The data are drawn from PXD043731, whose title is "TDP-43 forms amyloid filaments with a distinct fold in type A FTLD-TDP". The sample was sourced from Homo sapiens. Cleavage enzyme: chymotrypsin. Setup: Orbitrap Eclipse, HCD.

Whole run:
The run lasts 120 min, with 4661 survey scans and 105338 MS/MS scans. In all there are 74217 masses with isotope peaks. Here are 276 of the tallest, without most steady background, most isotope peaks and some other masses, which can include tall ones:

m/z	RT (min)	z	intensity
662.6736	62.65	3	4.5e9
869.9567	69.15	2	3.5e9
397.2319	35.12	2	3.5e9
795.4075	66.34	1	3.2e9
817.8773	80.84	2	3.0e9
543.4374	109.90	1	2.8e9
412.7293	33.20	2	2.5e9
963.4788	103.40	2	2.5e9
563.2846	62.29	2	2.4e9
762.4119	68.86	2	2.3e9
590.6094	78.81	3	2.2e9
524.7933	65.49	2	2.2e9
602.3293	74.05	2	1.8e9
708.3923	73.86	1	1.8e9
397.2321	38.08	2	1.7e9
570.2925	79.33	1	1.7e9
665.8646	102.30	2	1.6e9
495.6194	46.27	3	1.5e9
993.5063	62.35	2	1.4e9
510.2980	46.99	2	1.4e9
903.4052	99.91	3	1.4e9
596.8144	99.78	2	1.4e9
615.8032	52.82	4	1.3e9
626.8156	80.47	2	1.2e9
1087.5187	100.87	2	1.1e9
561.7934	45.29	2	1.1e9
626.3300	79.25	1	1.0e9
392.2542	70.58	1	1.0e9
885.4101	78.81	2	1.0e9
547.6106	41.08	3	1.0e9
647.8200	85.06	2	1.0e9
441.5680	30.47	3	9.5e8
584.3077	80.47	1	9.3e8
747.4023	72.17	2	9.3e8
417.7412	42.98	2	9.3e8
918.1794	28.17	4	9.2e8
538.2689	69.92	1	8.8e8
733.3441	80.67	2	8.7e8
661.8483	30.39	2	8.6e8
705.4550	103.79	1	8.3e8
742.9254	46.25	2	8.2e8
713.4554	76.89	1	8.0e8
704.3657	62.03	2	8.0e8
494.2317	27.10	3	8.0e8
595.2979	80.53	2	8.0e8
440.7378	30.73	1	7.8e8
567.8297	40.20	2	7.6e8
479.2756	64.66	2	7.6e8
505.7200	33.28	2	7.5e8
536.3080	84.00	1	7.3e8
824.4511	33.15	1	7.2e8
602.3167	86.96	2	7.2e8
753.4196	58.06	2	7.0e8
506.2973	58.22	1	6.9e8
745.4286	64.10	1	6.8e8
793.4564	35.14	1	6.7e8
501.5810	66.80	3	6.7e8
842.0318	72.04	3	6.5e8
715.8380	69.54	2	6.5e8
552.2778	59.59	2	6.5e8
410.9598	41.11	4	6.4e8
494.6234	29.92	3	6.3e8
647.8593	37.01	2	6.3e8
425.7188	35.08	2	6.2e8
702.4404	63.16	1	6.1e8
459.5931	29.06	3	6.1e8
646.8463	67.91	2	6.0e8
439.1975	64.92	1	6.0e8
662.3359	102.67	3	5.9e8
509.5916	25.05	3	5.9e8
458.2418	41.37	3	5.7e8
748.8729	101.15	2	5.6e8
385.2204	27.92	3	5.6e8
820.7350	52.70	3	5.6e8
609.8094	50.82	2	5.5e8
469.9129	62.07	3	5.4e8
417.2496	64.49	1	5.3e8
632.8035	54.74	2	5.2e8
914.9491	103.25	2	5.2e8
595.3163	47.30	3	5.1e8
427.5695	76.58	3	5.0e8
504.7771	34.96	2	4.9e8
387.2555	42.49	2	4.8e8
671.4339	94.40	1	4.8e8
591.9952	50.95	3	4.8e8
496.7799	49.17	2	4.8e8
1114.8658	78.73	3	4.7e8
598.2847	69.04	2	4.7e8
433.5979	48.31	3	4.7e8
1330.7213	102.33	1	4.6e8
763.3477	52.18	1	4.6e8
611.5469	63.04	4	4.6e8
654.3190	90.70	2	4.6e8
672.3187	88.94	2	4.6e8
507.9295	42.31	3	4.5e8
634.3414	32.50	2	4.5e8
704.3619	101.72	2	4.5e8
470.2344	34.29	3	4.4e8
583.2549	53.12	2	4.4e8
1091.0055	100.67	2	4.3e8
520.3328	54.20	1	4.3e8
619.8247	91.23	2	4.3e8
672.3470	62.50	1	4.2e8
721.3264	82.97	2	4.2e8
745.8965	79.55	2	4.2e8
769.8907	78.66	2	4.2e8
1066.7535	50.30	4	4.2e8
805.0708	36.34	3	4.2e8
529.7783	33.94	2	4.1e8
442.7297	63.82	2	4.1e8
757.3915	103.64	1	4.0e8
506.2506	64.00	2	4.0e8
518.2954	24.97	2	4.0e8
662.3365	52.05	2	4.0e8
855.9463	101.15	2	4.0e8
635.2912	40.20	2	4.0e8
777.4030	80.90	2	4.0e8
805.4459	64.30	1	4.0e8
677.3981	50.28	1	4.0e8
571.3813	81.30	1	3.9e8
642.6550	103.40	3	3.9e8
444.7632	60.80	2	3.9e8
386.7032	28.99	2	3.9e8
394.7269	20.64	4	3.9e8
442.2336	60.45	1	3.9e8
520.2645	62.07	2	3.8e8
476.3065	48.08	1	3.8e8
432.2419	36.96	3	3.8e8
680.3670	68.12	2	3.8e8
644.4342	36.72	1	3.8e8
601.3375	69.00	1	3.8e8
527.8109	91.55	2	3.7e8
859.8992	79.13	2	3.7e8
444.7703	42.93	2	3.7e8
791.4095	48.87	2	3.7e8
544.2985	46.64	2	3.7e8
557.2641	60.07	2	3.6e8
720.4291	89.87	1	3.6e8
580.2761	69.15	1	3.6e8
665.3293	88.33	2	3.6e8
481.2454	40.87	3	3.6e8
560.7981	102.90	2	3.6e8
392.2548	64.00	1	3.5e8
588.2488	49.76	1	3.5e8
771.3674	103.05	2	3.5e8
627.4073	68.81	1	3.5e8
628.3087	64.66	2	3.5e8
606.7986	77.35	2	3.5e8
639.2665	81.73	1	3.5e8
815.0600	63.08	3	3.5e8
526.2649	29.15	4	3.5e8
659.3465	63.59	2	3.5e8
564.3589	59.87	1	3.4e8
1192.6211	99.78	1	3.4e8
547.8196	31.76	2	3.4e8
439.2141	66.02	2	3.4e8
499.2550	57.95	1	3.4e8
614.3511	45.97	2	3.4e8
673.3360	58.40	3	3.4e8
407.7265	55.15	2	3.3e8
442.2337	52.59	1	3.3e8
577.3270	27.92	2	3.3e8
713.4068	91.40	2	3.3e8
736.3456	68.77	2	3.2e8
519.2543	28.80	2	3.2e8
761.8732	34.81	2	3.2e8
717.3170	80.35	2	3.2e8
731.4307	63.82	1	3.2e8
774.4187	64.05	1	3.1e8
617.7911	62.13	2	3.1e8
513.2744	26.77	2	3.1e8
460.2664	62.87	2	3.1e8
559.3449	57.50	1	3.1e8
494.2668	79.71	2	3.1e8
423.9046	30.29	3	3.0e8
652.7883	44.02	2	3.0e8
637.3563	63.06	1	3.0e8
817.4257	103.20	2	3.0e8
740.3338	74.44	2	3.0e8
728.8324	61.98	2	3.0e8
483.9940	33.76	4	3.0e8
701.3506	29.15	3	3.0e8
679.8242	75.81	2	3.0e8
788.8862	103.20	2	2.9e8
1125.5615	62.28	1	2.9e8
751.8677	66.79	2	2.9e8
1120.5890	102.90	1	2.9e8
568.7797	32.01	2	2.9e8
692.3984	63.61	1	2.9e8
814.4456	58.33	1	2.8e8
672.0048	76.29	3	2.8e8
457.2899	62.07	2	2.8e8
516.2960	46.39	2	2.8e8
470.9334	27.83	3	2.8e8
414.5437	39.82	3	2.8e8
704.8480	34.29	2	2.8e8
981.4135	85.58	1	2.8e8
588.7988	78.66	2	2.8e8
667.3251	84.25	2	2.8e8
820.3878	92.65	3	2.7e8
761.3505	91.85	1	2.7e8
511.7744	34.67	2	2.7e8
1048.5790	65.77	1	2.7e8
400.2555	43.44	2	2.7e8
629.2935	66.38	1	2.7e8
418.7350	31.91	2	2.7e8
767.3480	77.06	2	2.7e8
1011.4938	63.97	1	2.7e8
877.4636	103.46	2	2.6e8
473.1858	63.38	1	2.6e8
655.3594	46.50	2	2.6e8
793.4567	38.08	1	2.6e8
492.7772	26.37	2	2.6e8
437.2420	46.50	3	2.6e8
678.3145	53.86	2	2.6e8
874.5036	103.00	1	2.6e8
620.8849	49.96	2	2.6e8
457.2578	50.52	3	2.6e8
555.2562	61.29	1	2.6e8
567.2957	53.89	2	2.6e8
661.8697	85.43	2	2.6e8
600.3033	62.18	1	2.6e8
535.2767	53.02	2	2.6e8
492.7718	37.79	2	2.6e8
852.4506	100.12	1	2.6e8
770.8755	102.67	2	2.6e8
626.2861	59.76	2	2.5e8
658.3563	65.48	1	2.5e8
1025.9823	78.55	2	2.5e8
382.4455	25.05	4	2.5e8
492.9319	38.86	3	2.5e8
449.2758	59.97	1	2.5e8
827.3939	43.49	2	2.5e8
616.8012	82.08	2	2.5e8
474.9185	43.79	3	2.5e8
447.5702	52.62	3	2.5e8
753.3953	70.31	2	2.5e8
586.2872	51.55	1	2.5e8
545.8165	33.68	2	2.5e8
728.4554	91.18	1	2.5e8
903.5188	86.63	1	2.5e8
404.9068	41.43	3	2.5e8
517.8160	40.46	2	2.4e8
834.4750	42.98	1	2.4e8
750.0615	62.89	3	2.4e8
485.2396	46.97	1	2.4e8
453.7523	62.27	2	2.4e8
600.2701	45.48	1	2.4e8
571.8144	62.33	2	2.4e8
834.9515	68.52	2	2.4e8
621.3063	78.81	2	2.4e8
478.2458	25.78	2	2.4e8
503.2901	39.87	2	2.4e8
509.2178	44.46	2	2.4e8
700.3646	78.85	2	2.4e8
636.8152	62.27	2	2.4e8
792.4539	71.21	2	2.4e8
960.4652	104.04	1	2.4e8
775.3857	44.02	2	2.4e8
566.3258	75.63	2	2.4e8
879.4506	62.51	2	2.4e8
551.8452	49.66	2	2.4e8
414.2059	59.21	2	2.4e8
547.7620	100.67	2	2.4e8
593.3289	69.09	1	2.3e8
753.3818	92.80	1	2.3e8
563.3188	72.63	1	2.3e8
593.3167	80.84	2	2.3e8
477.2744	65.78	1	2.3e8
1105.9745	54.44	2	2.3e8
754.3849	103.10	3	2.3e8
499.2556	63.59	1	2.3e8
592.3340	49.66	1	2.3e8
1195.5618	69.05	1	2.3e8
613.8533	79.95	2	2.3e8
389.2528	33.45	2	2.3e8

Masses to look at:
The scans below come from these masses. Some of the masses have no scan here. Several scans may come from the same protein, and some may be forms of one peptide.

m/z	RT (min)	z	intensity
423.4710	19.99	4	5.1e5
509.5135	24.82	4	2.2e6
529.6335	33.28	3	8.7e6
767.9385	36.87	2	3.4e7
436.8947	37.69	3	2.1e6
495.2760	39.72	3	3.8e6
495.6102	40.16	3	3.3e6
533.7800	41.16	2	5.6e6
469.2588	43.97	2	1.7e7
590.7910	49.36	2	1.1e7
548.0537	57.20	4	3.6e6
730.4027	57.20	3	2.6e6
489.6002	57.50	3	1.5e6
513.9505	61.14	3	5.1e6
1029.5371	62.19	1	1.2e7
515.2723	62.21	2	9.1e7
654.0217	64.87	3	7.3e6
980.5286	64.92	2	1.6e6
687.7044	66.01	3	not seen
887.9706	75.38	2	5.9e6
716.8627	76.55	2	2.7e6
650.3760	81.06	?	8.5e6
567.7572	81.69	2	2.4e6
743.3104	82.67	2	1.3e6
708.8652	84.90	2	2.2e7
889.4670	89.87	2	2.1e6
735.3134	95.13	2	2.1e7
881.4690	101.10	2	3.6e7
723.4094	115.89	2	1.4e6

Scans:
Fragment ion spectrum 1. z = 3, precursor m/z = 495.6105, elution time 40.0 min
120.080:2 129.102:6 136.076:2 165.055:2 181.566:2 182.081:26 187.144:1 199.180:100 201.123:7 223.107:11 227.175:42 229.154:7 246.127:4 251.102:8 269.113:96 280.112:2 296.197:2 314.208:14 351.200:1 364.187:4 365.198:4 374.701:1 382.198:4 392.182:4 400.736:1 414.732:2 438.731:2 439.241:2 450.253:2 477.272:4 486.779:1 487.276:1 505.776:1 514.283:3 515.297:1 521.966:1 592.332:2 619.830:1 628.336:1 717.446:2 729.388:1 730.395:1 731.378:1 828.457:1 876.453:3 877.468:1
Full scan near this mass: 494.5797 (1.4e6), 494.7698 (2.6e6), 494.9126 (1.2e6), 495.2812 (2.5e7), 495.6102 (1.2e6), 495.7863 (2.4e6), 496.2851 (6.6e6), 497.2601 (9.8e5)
Top hit: QIRGHHVAQLDPL selected as M+1 - 90%
Identified fragments: 229.15 y2, 365.20 b6^2, 414.73 b7^2, 450.25 b8^2, 514.28 b9^2, 592.33 b5, 628.34 b11^2, 729.39 b6, 730.40 b6 iso1, 828.46 b7

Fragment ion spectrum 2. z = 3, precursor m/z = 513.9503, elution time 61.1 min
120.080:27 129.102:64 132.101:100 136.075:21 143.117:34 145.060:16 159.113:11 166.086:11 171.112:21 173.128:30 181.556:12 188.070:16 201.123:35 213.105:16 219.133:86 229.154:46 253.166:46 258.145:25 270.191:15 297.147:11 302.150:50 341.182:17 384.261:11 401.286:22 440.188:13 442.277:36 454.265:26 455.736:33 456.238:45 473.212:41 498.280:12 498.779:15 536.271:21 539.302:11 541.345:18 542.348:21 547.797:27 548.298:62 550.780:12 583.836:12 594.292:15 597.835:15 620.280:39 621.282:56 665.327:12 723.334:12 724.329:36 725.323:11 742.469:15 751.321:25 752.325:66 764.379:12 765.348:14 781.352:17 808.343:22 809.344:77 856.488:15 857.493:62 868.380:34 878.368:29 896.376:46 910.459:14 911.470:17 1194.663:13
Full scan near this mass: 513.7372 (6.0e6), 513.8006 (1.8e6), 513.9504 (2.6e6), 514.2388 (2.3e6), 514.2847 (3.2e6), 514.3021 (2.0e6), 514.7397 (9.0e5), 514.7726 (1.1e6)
Top hit: TSKLVEDHLAVQSL - 80%; else something else - 20%
Identified fragments: 132.10 y1, 201.12 y2-18, 219.13 y2, 455.74 b8^2, 547.80 b10^2, 910.46 b8

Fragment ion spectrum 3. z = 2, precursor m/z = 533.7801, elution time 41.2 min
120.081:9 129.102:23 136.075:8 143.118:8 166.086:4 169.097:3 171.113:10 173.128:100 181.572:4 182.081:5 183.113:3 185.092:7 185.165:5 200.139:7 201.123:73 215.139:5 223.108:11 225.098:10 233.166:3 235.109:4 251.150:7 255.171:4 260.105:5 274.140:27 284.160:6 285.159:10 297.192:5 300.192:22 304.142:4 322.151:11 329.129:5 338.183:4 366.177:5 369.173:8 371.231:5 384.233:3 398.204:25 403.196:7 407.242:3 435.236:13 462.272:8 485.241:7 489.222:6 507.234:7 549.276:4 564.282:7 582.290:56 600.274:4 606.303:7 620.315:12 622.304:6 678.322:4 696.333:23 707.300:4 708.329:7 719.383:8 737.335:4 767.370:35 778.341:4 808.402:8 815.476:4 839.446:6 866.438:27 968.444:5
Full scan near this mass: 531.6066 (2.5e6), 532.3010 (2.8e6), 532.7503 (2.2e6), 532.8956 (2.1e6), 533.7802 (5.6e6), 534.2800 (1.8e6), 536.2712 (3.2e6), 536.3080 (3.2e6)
Top hit: SLVANPSHLE - 99%
Identified fragments: 143.12 internal-VA-28, 171.11 internal-VA, 173.13 a2, 183.11 b2-18, 185.09 internal-PS, 201.12 b2, 225.10 internal-SH, 251.15 internal-HL, 285.16 internal-VAN, 300.19 b3, 304.14 internal-PSH-18, 322.15 internal-PSH, 338.18 internal-SHL, 371.23 b4, 398.20 y3, 435.24 internal-PSHL, 485.24 y4, 564.28 y5-18, 582.29 y5, 678.32 y6-18, 696.33 y6, 767.37 y7, 866.44 y8

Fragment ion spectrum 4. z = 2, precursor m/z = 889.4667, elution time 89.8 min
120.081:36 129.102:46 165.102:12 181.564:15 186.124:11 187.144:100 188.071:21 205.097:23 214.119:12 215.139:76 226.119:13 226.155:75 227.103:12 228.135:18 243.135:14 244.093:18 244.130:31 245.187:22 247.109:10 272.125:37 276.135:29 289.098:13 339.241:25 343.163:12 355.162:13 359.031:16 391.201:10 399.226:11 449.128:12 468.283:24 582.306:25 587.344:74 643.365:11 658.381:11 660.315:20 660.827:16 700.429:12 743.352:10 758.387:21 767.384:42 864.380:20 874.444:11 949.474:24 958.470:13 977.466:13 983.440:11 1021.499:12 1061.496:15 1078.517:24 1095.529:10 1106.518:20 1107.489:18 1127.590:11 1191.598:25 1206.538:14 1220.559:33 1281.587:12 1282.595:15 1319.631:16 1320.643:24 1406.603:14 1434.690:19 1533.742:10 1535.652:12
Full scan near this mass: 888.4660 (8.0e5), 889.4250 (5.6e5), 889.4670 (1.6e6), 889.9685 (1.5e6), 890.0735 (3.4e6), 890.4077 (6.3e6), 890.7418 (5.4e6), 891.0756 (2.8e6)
Top hit: TIIDKSSEM(ox)GIENVIL - 99%
Identified fragments: 187.14 a2, 215.14 b2, 245.19 y2, 343.16 internal-ENV, 587.34 y5, 658.38 b6, 660.83 b12^2, 700.43 y6, 758.39 b14-18^2, 767.38 b14^2, 874.44 b8, 1021.50 b9, 1061.50 b10-17, 1078.52 b10, 1191.60 b11, 1320.64 b12, 1434.69 b13, 1533.74 b14

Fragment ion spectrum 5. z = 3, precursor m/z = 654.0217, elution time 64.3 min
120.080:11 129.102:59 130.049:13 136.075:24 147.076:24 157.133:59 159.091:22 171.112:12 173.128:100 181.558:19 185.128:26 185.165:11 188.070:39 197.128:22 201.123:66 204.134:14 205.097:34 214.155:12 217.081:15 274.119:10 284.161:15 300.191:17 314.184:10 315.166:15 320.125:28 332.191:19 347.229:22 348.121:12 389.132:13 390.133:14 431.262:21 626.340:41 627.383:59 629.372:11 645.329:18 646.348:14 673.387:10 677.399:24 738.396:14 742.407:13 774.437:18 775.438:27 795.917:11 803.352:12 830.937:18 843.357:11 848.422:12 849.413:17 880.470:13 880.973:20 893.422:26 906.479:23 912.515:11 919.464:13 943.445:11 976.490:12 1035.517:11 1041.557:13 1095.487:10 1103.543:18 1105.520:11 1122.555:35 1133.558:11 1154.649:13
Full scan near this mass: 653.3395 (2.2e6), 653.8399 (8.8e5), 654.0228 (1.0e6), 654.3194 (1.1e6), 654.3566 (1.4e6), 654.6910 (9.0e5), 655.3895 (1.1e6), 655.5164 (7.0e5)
Top hit: SLVANPSHLEAVDPVVQGK - 99%
Identified fragments: 129.10 y1-18, 173.13 a2, 201.12 b2, 204.13 y2, 300.19 b3, 314.18 y3-18, 315.17 y3-17, 332.19 y3, 431.26 y4, 627.38 y6, 646.35 y12^2, 738.40 y14^2, 742.41 y7, 830.94 y16^2, 880.47 y17^2, 880.97 y17^2 iso1, 912.52 y9, 1041.56 y10, 1154.65 y11

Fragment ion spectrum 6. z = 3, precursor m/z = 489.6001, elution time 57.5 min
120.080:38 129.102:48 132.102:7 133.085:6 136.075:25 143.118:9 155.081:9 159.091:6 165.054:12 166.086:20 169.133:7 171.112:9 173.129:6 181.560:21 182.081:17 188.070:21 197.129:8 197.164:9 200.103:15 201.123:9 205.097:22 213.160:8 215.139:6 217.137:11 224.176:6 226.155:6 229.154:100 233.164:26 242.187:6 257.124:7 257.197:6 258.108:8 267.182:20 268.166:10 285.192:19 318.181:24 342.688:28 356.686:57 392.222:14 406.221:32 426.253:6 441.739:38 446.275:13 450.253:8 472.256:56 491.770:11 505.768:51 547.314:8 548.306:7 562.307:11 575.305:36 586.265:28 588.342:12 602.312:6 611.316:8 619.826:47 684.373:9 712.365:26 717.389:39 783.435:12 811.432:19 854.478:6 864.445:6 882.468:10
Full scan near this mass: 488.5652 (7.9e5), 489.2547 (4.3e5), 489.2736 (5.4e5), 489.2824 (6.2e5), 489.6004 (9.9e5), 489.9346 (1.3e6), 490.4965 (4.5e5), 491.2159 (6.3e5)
Top hit: (pyro)-QIRGHHVAQLDPL - 99%
Identified fragments: 132.10 y1, 197.13 a2, 229.15 y2, 356.69 b6^2, 406.22 b7^2, 441.74 b8^2, 505.77 b9^2, 547.31 a5, 562.31 b10^2, 575.31 b5, 611.32 b11-17^2, 619.83 b11^2, 684.37 a6, 712.37 b6, 783.44 a7, 811.43 b7, 854.48 a8, 882.47 b8

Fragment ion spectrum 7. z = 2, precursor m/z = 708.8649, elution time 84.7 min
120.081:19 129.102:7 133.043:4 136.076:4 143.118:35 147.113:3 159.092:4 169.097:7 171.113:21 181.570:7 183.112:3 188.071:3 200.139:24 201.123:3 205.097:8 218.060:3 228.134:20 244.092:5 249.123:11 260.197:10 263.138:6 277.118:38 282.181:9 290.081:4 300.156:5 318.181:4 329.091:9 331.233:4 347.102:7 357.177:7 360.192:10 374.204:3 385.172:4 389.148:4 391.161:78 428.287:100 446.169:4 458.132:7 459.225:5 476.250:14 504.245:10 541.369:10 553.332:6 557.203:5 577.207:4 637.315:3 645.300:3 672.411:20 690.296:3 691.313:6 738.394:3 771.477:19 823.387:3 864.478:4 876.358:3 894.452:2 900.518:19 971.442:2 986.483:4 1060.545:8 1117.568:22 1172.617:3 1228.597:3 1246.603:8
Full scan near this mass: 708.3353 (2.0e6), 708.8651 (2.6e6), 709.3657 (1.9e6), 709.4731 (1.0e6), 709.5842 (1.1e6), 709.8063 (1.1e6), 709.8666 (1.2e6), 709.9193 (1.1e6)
Top hit: GLEGC(cam)EVMIPALK - 99%
Identified fragments: 129.10 y1-18, 133.04 immonium C(cam), 143.12 a2, 147.11 y1, 169.10 internal-PA, 171.11 b2, 218.06 internal-GC(cam), 260.20 y2, 282.18 internal-IPA, 290.08 internal-C(cam)E, 300.16 b3, 329.09 internal-EGC(cam)-18, 331.23 y3, 347.10 internal-EGC(cam), 357.18 b4, 389.15 internal-C(cam)EV, 428.29 y4, 446.17 internal-GC(cam)EV, 541.37 y5, 672.41 y6, 771.48 y7, 876.36 b8, 900.52 y8, 971.44 b9-18, 1060.55 y9, 1117.57 y10, 1228.60 y11-18, 1246.60 y11

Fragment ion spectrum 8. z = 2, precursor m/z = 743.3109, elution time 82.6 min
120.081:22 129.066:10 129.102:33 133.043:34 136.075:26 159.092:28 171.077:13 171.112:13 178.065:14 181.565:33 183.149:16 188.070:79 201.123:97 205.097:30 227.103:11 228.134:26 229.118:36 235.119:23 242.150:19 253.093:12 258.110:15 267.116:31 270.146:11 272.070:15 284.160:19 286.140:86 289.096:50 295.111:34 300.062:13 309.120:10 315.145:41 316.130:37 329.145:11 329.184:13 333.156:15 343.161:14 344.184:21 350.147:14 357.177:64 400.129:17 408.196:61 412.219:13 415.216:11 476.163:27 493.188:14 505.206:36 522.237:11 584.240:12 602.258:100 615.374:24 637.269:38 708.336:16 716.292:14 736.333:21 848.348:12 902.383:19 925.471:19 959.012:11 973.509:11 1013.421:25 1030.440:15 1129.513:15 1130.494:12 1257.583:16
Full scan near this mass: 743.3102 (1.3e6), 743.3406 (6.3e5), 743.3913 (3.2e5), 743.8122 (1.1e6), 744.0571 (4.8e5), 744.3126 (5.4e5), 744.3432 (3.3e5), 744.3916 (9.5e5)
Top hit: M(ox)FINDVEQC(cam)QW - 99%
Identified fragments: 120.08 immonium F, 133.04 immonium C(cam), 159.09 immonium W, 205.10 y1, 267.12 a2, 295.11 b2, 315.15 y2-18, 316.13 y2-17, 329.15 internal-NDV, 333.16 y2, 343.16 internal-IND, 357.18 internal-VEQ, 408.20 b3, 476.16 y3-17, 493.19 y3, 505.21 b4-17, 522.24 b4, 637.27 b5, 708.34 a6, 736.33 b6, 848.35 b7-17

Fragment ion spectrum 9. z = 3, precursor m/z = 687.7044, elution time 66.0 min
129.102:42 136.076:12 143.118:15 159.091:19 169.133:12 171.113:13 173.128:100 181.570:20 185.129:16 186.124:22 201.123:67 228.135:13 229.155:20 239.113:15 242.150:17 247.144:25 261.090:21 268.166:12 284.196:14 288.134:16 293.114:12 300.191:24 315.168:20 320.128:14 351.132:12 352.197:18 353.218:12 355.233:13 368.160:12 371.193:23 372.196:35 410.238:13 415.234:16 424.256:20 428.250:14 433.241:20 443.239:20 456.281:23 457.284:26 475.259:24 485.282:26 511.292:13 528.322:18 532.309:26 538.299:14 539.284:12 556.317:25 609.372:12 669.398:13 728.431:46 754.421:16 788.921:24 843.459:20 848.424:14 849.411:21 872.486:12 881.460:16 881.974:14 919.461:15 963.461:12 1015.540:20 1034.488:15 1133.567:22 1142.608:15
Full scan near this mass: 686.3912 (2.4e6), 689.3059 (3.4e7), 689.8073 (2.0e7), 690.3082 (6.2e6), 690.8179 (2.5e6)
Compared with scan 5, this peptide measures about 101.05 Da heavier. Recurring here: that scan's b2 and b3. Moved by the same mass: that scan's y3 to 433.24 (y4 here), y4 to 532.31 (y5 here), y6 to 728.43 (y7 here), y7 to 843.46 (y8 here), y10 to 1142.61 (y11 here).
Top hit: SLVANPSHLEAVDPVVQGKT - 90%
Identified fragments: 173.13 a2, 201.12 b2, 284.20 internal-LVA, 300.19 b3, 353.22 b4-18, 415.23 y4-18, 424.26 internal-PVVQ, 433.24 y4, 532.31 y5, 609.37 internal-PVVQGK, 728.43 y7, 788.92 y15^2, 843.46 y8, 881.46 y17^2, 1142.61 y11

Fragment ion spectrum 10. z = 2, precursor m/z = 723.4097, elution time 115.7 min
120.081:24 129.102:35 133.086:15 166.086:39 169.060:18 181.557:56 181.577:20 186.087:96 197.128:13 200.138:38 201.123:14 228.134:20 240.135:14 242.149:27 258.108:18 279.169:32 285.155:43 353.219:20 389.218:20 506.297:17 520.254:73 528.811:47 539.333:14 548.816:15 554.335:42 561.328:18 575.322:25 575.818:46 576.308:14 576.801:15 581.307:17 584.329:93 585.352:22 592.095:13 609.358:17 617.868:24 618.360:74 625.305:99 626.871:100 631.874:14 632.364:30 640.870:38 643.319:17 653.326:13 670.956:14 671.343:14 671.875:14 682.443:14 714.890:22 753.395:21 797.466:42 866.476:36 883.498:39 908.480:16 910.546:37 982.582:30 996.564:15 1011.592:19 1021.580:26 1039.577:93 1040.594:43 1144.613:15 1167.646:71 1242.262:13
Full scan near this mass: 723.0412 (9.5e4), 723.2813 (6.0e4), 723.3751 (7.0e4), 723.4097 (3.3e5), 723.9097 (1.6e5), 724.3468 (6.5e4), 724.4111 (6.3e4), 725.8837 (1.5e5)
Top hit: ANVIRKDLEQIF - 99%
Identified fragments: 120.08 immonium F, 166.09 y1, 169.06 b2-17, 186.09 b2, 242.15 internal-QI, 258.11 internal-EQ, 279.17 y2, 285.16 b3, 389.22 y3-18, 554.34 b5, 575.32 b10-18^2, 575.82 b10-17^2, 584.33 b10^2, 632.36 b11-17^2, 640.87 b11^2, 682.44 b6, 714.89 p-17^2, 797.47 b7, 910.55 b8, 1011.59 a9, 1021.58 b9-18, 1039.58 b9, 1167.65 b10

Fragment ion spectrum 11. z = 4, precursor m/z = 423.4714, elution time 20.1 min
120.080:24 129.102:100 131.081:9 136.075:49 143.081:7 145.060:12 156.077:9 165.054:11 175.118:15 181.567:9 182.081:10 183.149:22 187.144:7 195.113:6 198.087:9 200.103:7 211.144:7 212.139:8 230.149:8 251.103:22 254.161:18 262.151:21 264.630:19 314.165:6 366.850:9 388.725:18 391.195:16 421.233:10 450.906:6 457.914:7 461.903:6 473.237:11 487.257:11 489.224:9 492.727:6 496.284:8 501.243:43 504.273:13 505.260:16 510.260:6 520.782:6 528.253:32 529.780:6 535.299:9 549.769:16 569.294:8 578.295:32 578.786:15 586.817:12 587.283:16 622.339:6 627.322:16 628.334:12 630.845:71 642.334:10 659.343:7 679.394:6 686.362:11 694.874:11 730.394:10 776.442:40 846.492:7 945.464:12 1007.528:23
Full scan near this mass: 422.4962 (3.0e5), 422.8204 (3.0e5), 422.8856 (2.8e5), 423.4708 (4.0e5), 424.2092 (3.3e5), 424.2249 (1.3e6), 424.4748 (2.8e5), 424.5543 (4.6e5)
Top hit: SGSAQPRPPSVVHESR - 99%
Identified fragments: 145.06 b2, 175.12 y1, 262.15 y2, 264.63 y4^2, 314.17 y5^2, 391.20 y3, 487.26 y13^3, 504.27 y9^2, 528.25 y4, 535.30 internal-PRPPS, 622.34 y11-17^2, 627.32 y5, 630.85 y11^2, 642.33 b13-17^2, 686.36 y12-17^2, 694.87 y12^2, 730.39 y13^2, 1007.53 y9

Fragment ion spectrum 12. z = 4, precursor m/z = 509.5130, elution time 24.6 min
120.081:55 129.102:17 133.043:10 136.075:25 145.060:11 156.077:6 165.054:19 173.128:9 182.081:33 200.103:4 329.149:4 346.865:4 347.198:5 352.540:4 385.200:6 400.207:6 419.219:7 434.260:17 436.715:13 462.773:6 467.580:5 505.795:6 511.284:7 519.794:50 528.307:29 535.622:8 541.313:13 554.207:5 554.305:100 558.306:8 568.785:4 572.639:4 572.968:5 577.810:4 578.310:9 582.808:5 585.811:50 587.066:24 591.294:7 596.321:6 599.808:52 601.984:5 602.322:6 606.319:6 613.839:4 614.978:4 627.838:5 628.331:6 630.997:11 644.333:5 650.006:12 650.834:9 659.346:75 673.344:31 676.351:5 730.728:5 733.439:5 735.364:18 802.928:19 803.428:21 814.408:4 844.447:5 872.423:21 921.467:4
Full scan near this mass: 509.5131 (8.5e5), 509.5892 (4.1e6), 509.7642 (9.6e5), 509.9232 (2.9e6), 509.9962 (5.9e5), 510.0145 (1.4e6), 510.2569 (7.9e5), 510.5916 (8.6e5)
Against scan 11, the neutral mass is about 344.17 Da heavier. Recurring here: scan 11's b2. Moved by the same mass, divided by the ion's charge: scan 11's y2 to 606.32 (y6 here), y3 to 735.36 (y7 here), y4 to 872.42 (y8 here), y4^2 to 436.72 (y8^2 here), y9^2 to 676.35 (y13^2 here).
Top hit: SGSAQPRPPSVVHESRSAVS - 90%
Identified fragments: 145.06 b2, 436.72 y8^2, 535.62 y15^3, 578.31 y16^3, 601.98 y17^3, 602.32 y17^3 iso1, 606.32 y6, 631.00 y18^3, 650.01 y19^3, 650.83 b13^2, 676.35 y13^2, 735.36 y7, 802.93 y15^2, 803.43 y15^2 iso1, 872.42 y8

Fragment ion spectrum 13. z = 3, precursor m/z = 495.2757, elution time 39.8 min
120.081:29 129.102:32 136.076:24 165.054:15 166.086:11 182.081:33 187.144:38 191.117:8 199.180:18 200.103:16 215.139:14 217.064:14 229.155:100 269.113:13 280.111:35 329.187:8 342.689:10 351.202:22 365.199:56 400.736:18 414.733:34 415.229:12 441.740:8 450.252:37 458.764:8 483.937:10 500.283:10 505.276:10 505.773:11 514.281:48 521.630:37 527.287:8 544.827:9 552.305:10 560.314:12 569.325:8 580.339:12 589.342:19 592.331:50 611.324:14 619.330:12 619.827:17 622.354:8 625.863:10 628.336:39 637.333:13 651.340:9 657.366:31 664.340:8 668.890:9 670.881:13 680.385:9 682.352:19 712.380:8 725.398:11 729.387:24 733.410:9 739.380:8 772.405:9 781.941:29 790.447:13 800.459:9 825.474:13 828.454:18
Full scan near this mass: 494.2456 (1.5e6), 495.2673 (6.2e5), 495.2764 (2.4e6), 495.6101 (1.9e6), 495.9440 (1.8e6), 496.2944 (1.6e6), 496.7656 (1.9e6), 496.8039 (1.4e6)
Against scan 6, this peptide measures about 17.03 Da heavier. Shared peaks include scan 6's y2. Moved by the same mass, divided by the ion's charge: that scan's b5 to 592.33, b6 to 729.39, b6^2 to 365.20, b7 to 828.45, b7^2 to 414.73.
Top hit: QIRGHHVAQLDPL - 99%
Identified fragments: 191.12 b3-17^2, 229.16 y2, 365.20 b6^2, 414.73 b7^2, 441.74 b8-17^2, 450.25 b8^2, 505.28 b9-18^2, 505.77 b9-17^2, 514.28 b9^2, 592.33 b5, 619.33 b11-18^2, 619.83 b11-17^2, 628.34 b11^2, 729.39 b6, 800.46 a7, 828.45 b7

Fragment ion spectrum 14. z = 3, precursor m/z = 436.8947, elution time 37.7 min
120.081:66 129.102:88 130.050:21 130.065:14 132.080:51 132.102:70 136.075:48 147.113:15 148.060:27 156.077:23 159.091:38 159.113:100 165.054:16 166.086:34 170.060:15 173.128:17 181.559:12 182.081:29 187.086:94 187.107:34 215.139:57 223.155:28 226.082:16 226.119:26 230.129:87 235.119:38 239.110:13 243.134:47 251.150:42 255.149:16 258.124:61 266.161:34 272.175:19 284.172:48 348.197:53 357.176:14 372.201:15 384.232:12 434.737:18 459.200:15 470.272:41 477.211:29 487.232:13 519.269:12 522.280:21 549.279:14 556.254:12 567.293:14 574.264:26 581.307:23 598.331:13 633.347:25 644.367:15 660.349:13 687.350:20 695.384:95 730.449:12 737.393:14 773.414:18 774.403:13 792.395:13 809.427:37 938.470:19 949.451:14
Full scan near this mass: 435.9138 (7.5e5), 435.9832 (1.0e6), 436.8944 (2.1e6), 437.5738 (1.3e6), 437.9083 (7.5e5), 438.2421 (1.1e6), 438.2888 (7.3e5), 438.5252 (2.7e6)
Top hit: AWLENPQSVHK - 99%
Identified fragments: 129.10 y1-18, 147.11 y1, 159.09 immonium W, 230.13 a2, 258.12 b2, 266.16 y2-18, 284.17 y2, 348.20 y6^2, 357.18 internal-LEN, 470.27 y4, 549.28 internal-PQSVH, 581.31 y5-17, 598.33 y5, 695.38 y6, 792.40 y7-17, 809.43 y7, 938.47 y8

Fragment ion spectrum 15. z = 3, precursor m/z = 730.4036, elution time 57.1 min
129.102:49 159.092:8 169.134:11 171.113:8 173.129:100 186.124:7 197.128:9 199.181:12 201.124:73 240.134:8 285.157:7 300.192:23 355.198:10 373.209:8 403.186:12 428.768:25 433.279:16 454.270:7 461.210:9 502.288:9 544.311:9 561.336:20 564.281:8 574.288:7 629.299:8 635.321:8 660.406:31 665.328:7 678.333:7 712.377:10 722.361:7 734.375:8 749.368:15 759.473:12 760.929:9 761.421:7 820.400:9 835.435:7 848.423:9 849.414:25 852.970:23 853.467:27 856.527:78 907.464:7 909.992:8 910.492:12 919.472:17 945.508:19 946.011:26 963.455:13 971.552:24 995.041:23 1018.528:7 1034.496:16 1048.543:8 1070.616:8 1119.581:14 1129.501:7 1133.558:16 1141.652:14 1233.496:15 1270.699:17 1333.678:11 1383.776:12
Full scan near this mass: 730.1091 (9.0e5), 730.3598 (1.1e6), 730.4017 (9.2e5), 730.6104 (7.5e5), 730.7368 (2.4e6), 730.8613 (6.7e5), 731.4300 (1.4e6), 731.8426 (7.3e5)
Relative to scan 9, the neutral mass is about 128.10 Da heavier. Recurring here: that scan's b2 and b3. Shifted by that mass: scan 9's y4 to 561.34 (y5 here), y5 to 660.41 (y6 here), y7 to 856.53 (y8 here), y8 to 971.55 (y9 here), y11 to 1270.70 (y12 here).
Top hit: SLVANPSHLEAVDPVVQGKTK - 99%
Identified fragments: 129.10 y1-18, 169.13 internal-PV-28, 171.11 internal-VA, 173.13 a2, 186.12 internal-GK, 197.13 internal-PV, 201.12 b2, 285.16 internal-VAN, 300.19 b3, 428.77 y8^2, 433.28 y4, 544.31 y5-17, 561.34 y5, 564.28 internal-PSHLE, 660.41 y6, 759.47 y7, 760.93 y14^2, 852.97 y16^2, 853.47 y16^2 iso1, 856.53 y8, 909.99 y17^2, 910.49 y17^2 iso1, 945.51 y18^2, 946.01 y18^2 iso1, 971.55 y9, 995.04 y19^2, 1048.54 b10, 1070.62 y10, 1119.58 b11, 1141.65 y11, 1270.70 y12, 1333.68 b13, 1383.78 y13

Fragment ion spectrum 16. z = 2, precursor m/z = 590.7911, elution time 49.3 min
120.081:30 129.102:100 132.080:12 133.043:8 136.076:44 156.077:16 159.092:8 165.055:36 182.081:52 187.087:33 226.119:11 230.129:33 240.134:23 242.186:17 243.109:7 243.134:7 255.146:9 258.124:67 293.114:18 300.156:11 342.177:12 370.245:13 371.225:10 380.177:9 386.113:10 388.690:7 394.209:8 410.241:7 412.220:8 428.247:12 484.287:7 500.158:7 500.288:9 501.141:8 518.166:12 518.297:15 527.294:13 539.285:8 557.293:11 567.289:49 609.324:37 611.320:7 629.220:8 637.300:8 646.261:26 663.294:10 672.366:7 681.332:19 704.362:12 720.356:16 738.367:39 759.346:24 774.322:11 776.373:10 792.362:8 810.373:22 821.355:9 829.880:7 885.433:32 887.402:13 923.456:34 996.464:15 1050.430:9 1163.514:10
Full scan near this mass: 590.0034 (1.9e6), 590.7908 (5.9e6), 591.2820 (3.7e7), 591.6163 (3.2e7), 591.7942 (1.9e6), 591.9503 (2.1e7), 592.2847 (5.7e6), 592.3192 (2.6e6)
Against scan 14, this peptide measures about 128.09 Da lighter. Shared peaks include scan 14's b2. Shifted by that mass: that scan's y2 to 156.08 (y1 here), y4 to 342.18 (y3 here), y6 to 567.29 (y5 here), y7 to 681.33 (y6 here), y8 to 810.37 (y7 here).
Top hit: AWLENPQSVH - 99%
Identified fragments: 156.08 y1, 159.09 immonium W, 230.13 a2, 255.15 y2, 258.12 b2, 342.18 y3, 412.22 internal-PQSV, 567.29 y5, 681.33 y6, 792.36 y7-18, 810.37 y7, 923.46 y8

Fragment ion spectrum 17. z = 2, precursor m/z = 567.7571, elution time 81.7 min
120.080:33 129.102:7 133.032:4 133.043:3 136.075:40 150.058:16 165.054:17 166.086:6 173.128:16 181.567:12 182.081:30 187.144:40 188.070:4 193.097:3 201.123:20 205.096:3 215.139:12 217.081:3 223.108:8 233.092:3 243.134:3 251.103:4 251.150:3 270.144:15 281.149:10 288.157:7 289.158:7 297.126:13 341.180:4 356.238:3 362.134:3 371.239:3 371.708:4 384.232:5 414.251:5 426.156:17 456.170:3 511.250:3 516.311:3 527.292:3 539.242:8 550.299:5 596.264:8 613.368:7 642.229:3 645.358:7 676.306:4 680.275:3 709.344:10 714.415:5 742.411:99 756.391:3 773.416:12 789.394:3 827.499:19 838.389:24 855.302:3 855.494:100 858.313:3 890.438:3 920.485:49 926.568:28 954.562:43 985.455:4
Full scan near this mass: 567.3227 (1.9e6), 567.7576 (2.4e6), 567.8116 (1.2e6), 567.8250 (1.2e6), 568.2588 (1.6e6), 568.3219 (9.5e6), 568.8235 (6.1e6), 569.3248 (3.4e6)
Top hit: C(cam)QHIGLEFM - 90%
Identified fragments: 120.08 immonium F, 133.04 a1, 150.06 y1, 297.13 y2, 426.16 b3, 539.24 b4, 596.26 b5, 709.34 b6, 838.39 b7, 985.46 b8

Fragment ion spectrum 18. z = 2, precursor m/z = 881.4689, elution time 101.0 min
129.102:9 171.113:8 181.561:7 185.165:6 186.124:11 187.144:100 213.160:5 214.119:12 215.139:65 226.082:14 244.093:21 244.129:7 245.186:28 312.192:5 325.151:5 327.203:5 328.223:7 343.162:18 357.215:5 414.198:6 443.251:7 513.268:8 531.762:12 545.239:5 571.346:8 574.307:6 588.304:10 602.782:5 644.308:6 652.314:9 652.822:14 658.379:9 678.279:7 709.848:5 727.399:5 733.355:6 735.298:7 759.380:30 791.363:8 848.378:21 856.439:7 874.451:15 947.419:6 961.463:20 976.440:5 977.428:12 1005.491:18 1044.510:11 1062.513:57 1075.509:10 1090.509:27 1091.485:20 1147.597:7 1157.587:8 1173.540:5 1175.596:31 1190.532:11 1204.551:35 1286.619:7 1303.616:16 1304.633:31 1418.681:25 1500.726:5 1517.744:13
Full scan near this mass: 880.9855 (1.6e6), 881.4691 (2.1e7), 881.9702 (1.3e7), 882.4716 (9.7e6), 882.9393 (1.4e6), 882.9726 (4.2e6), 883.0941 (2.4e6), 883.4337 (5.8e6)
Relative to scan 4, this peptide measures about 16.00 Da lighter. Shared peaks include that scan's b2, b6, b8 and y2. Moved by the same mass, divided by the ion's charge: that scan's b9 to 1005.49, b10 to 1062.51, b11 to 1175.60, b12 to 1304.63, b12^2 to 652.82.
Top hit: TIIDKSSEMGIENVIL - 99%
Identified fragments: 171.11 internal-GI, 185.17 internal-VI-28, 186.12 internal-NV-28, 187.14 a2, 213.16 internal-VI, 214.12 internal-NV, 215.14 b2, 226.08 internal-EN-18, 244.09 internal-EN, 244.13 internal-DK, 245.19 y2, 325.15 internal-ENV-18, 327.20 internal-NVI, 328.22 b3, 343.16 internal-ENV, 357.22 internal-IDK, 414.20 internal-GIEN, 443.25 b4, 531.76 b10^2, 571.35 b5, 588.30 b11^2, 644.31 b12-17^2, 652.82 b12^2, 658.38 b6, 709.85 b13^2, 727.40 b7-18, 759.38 b14^2, 856.44 b8-18, 874.45 b8, 1005.49 b9, 1044.51 b10-18, 1062.51 b10, 1147.60 a11, 1157.59 b11-18, 1175.60 b11, 1286.62 b12-18, 1304.63 b12, 1418.68 b13, 1500.73 b14-17, 1517.74 b14

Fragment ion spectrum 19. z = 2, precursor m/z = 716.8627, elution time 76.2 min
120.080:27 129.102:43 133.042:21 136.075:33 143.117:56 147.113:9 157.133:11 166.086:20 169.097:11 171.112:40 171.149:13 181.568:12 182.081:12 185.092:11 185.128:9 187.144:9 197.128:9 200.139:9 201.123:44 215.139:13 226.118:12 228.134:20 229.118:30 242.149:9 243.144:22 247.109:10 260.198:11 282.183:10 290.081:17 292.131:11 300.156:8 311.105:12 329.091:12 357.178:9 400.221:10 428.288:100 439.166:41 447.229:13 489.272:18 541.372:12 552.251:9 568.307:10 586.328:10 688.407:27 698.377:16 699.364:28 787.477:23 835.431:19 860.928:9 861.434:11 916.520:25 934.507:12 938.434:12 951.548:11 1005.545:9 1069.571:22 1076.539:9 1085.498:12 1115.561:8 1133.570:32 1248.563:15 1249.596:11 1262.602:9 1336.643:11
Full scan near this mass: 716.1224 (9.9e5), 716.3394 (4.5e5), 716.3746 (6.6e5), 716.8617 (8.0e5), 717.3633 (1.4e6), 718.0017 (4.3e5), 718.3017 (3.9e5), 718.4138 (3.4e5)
Against scan 7, the neutral mass is about 16.00 Da heavier. The peaks in common include that scan's b2, b3, b4, y1, y2, y4 and y5. Moved by the same mass: that scan's y6 to 688.41, y7 to 787.48, y8 to 916.52, y10 to 1133.57.
Top hit: GLEGC(cam)EVM(ox)IPALK - 99%
Identified fragments: 129.10 y1-18, 133.04 immonium C(cam), 143.12 a2, 147.11 y1, 171.11 b2, 260.20 y2, 282.18 internal-IPA, 300.16 b3, 357.18 b4, 428.29 y4, 541.37 y5, 688.41 y6, 787.48 y7, 916.52 y8, 1069.57 y10-64, 1115.56 y10-18, 1133.57 y10

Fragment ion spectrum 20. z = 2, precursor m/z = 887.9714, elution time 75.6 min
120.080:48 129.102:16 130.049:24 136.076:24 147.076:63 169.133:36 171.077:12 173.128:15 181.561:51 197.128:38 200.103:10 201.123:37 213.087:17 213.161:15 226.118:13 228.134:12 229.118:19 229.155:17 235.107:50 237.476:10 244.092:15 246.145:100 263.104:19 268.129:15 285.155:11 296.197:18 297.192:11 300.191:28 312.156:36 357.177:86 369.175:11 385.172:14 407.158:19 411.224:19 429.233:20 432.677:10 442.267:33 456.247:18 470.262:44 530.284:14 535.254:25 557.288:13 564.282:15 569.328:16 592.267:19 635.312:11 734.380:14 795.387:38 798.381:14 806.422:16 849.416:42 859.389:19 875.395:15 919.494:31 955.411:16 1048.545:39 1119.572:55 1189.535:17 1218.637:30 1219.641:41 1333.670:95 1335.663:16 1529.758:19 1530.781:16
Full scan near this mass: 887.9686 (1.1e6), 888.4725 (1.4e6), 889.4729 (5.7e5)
Against scan 5, the neutral mass is about 185.12 Da lighter. Shared peaks include scan 5's b2 and b3. Shifted by that mass: that scan's y3 to 147.08 (y1 here), y4 to 246.15 (y2 here), y6 to 442.27 (y4 here), y7 to 557.29 (y5 here).
Top hit: SLVANPSHLEAVDPVVQ - 99%
Identified fragments: 130.05 y1-17, 147.08 y1, 173.13 a2, 201.12 b2, 228.13 y2-18, 229.12 y2-17, 246.15 y2, 285.16 internal-VAN, 296.20 internal-PVV, 300.19 b3, 312.16 internal-VDP, 411.22 internal-VDPV, 442.27 y4, 557.29 y5, 635.31 internal-PSHLEA, 806.42 b8, 919.49 b9, 1048.55 b10, 1119.57 b11, 1218.64 b12, 1219.64 b12 iso1, 1333.67 b13

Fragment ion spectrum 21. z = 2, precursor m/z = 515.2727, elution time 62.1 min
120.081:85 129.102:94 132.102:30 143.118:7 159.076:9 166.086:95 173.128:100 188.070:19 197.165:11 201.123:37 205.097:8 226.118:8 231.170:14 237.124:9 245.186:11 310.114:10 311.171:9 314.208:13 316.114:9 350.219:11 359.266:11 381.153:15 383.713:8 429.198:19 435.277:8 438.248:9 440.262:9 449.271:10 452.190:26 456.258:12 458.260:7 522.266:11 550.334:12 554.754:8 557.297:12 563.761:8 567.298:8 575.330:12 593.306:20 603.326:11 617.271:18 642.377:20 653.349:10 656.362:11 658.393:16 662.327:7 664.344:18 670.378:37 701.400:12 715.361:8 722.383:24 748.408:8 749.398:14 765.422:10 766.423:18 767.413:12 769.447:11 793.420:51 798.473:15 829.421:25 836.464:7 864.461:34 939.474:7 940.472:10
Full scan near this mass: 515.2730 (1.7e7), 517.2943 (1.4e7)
Top hit: SILVHGDAAF - 99%
Identified fragments: 120.08 immonium F, 166.09 y1, 173.13 a2, 201.12 b2, 237.12 y2, 310.11 internal-HGD, 314.21 b3, 350.22 internal-LVH, 381.15 internal-HGDA, 550.33 b5, 617.27 y6, 722.38 b7, 765.42 a8, 793.42 b8, 829.42 y8, 836.46 a9, 864.46 b9

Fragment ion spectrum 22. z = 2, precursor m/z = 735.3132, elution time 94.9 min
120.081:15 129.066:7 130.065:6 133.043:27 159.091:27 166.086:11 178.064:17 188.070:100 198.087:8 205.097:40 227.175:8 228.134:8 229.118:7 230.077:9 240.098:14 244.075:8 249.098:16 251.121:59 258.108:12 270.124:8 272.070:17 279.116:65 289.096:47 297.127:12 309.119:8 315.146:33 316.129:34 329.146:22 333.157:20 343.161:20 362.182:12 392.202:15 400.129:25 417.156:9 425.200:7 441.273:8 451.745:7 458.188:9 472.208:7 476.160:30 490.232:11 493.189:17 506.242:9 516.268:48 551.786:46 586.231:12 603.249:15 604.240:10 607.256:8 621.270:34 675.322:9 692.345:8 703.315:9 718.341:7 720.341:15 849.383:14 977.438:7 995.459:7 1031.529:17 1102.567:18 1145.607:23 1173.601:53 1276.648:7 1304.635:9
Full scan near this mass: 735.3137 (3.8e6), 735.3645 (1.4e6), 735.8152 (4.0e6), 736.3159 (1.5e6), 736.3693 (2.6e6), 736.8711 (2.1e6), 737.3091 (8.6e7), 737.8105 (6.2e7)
Relative to scan 8, the neutral mass is about 16.00 Da lighter. The peaks in common include that scan's y1, y2 and y3. Moved by the same mass: scan 8's b2 to 279.12, b3 to 392.20, b4 to 506.24, b5 to 621.27, b6 to 720.34.
Top hit: MFINDVEQC(cam)QW - 99%
Identified fragments: 120.08 immonium F, 133.04 immonium C(cam), 159.09 immonium W, 205.10 y1, 251.12 a2, 279.12 b2, 315.15 y2-18, 316.13 y2-17, 329.15 internal-NDV, 333.16 y2, 343.16 internal-IND, 392.20 b3, 417.16 internal-QC(cam)Q, 458.19 internal-NDVE, 472.21 internal-DVEQ, 476.16 y3-17, 490.23 internal-FIND, 493.19 y3, 506.24 b4, 604.24 b5-17, 621.27 b5, 692.35 a6, 703.32 b6-17, 720.34 b6, 849.38 b7, 977.44 b8

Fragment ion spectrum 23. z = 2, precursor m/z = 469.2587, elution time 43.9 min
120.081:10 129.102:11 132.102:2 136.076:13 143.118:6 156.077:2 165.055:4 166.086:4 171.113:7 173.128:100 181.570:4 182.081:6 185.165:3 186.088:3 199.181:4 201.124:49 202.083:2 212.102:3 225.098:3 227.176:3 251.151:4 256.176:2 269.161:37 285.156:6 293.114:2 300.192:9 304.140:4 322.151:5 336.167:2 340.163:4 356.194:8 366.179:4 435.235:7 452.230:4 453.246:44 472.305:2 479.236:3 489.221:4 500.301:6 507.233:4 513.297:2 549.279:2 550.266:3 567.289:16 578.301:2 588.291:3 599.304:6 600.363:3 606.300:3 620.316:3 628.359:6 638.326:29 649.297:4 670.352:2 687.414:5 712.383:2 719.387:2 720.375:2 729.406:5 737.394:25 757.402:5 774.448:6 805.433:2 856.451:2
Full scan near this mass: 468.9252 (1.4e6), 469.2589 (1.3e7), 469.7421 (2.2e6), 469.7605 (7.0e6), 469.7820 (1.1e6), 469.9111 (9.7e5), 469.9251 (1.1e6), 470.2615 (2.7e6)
Relative to scan 3, this peptide measures about 129.04 Da lighter. Recurring here: that scan's b2 and b3. Moved by the same mass: that scan's y3 to 269.16 (y2 here), y4 to 356.19 (y3 here), y5 to 453.25 (y4 here), y6 to 567.29 (y5 here), y7 to 638.33 (y6 here).
Top hit: SLVANPSHL - 99%
Identified fragments: 132.10 y1, 143.12 internal-VA-28, 171.11 internal-VA, 173.13 a2, 186.09 internal-AN, 201.12 b2, 212.10 internal-NP, 225.10 internal-SH, 251.15 y2-18, 269.16 y2, 285.16 internal-VAN, 300.19 b3, 304.14 internal-PSH-18, 322.15 internal-PSH, 356.19 y3, 435.24 y4-18, 453.25 y4, 549.28 y5-18, 550.27 y5-17, 567.29 y5, 620.32 y6-18, 638.33 y6, 719.39 y7-18, 720.38 y7-17, 737.39 y7

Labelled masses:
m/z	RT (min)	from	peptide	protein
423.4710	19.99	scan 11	SGSAQPRPPSVVHESR	OGDHL
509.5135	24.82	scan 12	SGSAQPRPPSVVHESRSAVS	OGDHL
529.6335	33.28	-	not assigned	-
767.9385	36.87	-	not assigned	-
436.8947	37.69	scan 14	AWLENPQSVHK	OGDHL
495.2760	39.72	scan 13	QIRGHHVAQLDPL	OGDHL (or a close relative)
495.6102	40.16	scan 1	QIRGHHVAQLDPL selected as M+1	OGDHL (or a close relative)
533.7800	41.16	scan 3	SLVANPSHLE	OGDHL (or a close relative)
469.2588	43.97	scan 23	SLVANPSHL	OGDHL (or a close relative)
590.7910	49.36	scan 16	AWLENPQSVH	OGDHL
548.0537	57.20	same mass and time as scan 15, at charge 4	SLVANPSHLEAVDPVVQGKTK	OGDHL
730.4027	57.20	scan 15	SLVANPSHLEAVDPVVQGKTK	OGDHL
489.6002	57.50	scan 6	(pyro)-QIRGHHVAQLDPL	OGDHL (or a close relative)
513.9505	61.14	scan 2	TSKLVEDHLAVQSL (uncertain)	OGDHL, if the peptide is right
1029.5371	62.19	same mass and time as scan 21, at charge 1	SILVHGDAAF	OGDHL
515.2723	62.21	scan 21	SILVHGDAAF	OGDHL
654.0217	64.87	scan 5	SLVANPSHLEAVDPVVQGK	OGDHL
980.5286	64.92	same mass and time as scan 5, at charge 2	SLVANPSHLEAVDPVVQGK	OGDHL
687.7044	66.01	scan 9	SLVANPSHLEAVDPVVQGKT	OGDHL
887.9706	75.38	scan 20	SLVANPSHLEAVDPVVQ	OGDHL
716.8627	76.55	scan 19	GLEGC(cam)EVM(ox)IPALK	OGDHL
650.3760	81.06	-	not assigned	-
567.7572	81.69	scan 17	C(cam)QHIGLEFM	OGDHL
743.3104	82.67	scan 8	M(ox)FINDVEQC(cam)QW	OGDHL
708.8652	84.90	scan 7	GLEGC(cam)EVMIPALK	OGDHL
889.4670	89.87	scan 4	TIIDKSSEM(ox)GIENVIL	OGDHL
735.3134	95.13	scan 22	MFINDVEQC(cam)QW	OGDHL
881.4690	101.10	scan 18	TIIDKSSEMGIENVIL	OGDHL
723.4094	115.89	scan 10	ANVIRKDLEQIF	OGDHL

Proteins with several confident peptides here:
- Scans 1, 3, 4, 5, 6, 7, 8, 9, 10, 11, 12, 13, 14, 15, 16, 17, 18, 19, 20, 21, 22 and 23: 17 peptides of 2-oxoglutarate dehydrogenase-like, mitochondrial (OGDHL, Q9ULD0). These scans cover residues 58-68, 83-102, 125-137, 202-220, 266-294, 306-317, 356-376 and 392-401 of its 1010 residues. 3 of the peptides could also come from a close relative. Scan 2 may belong here too.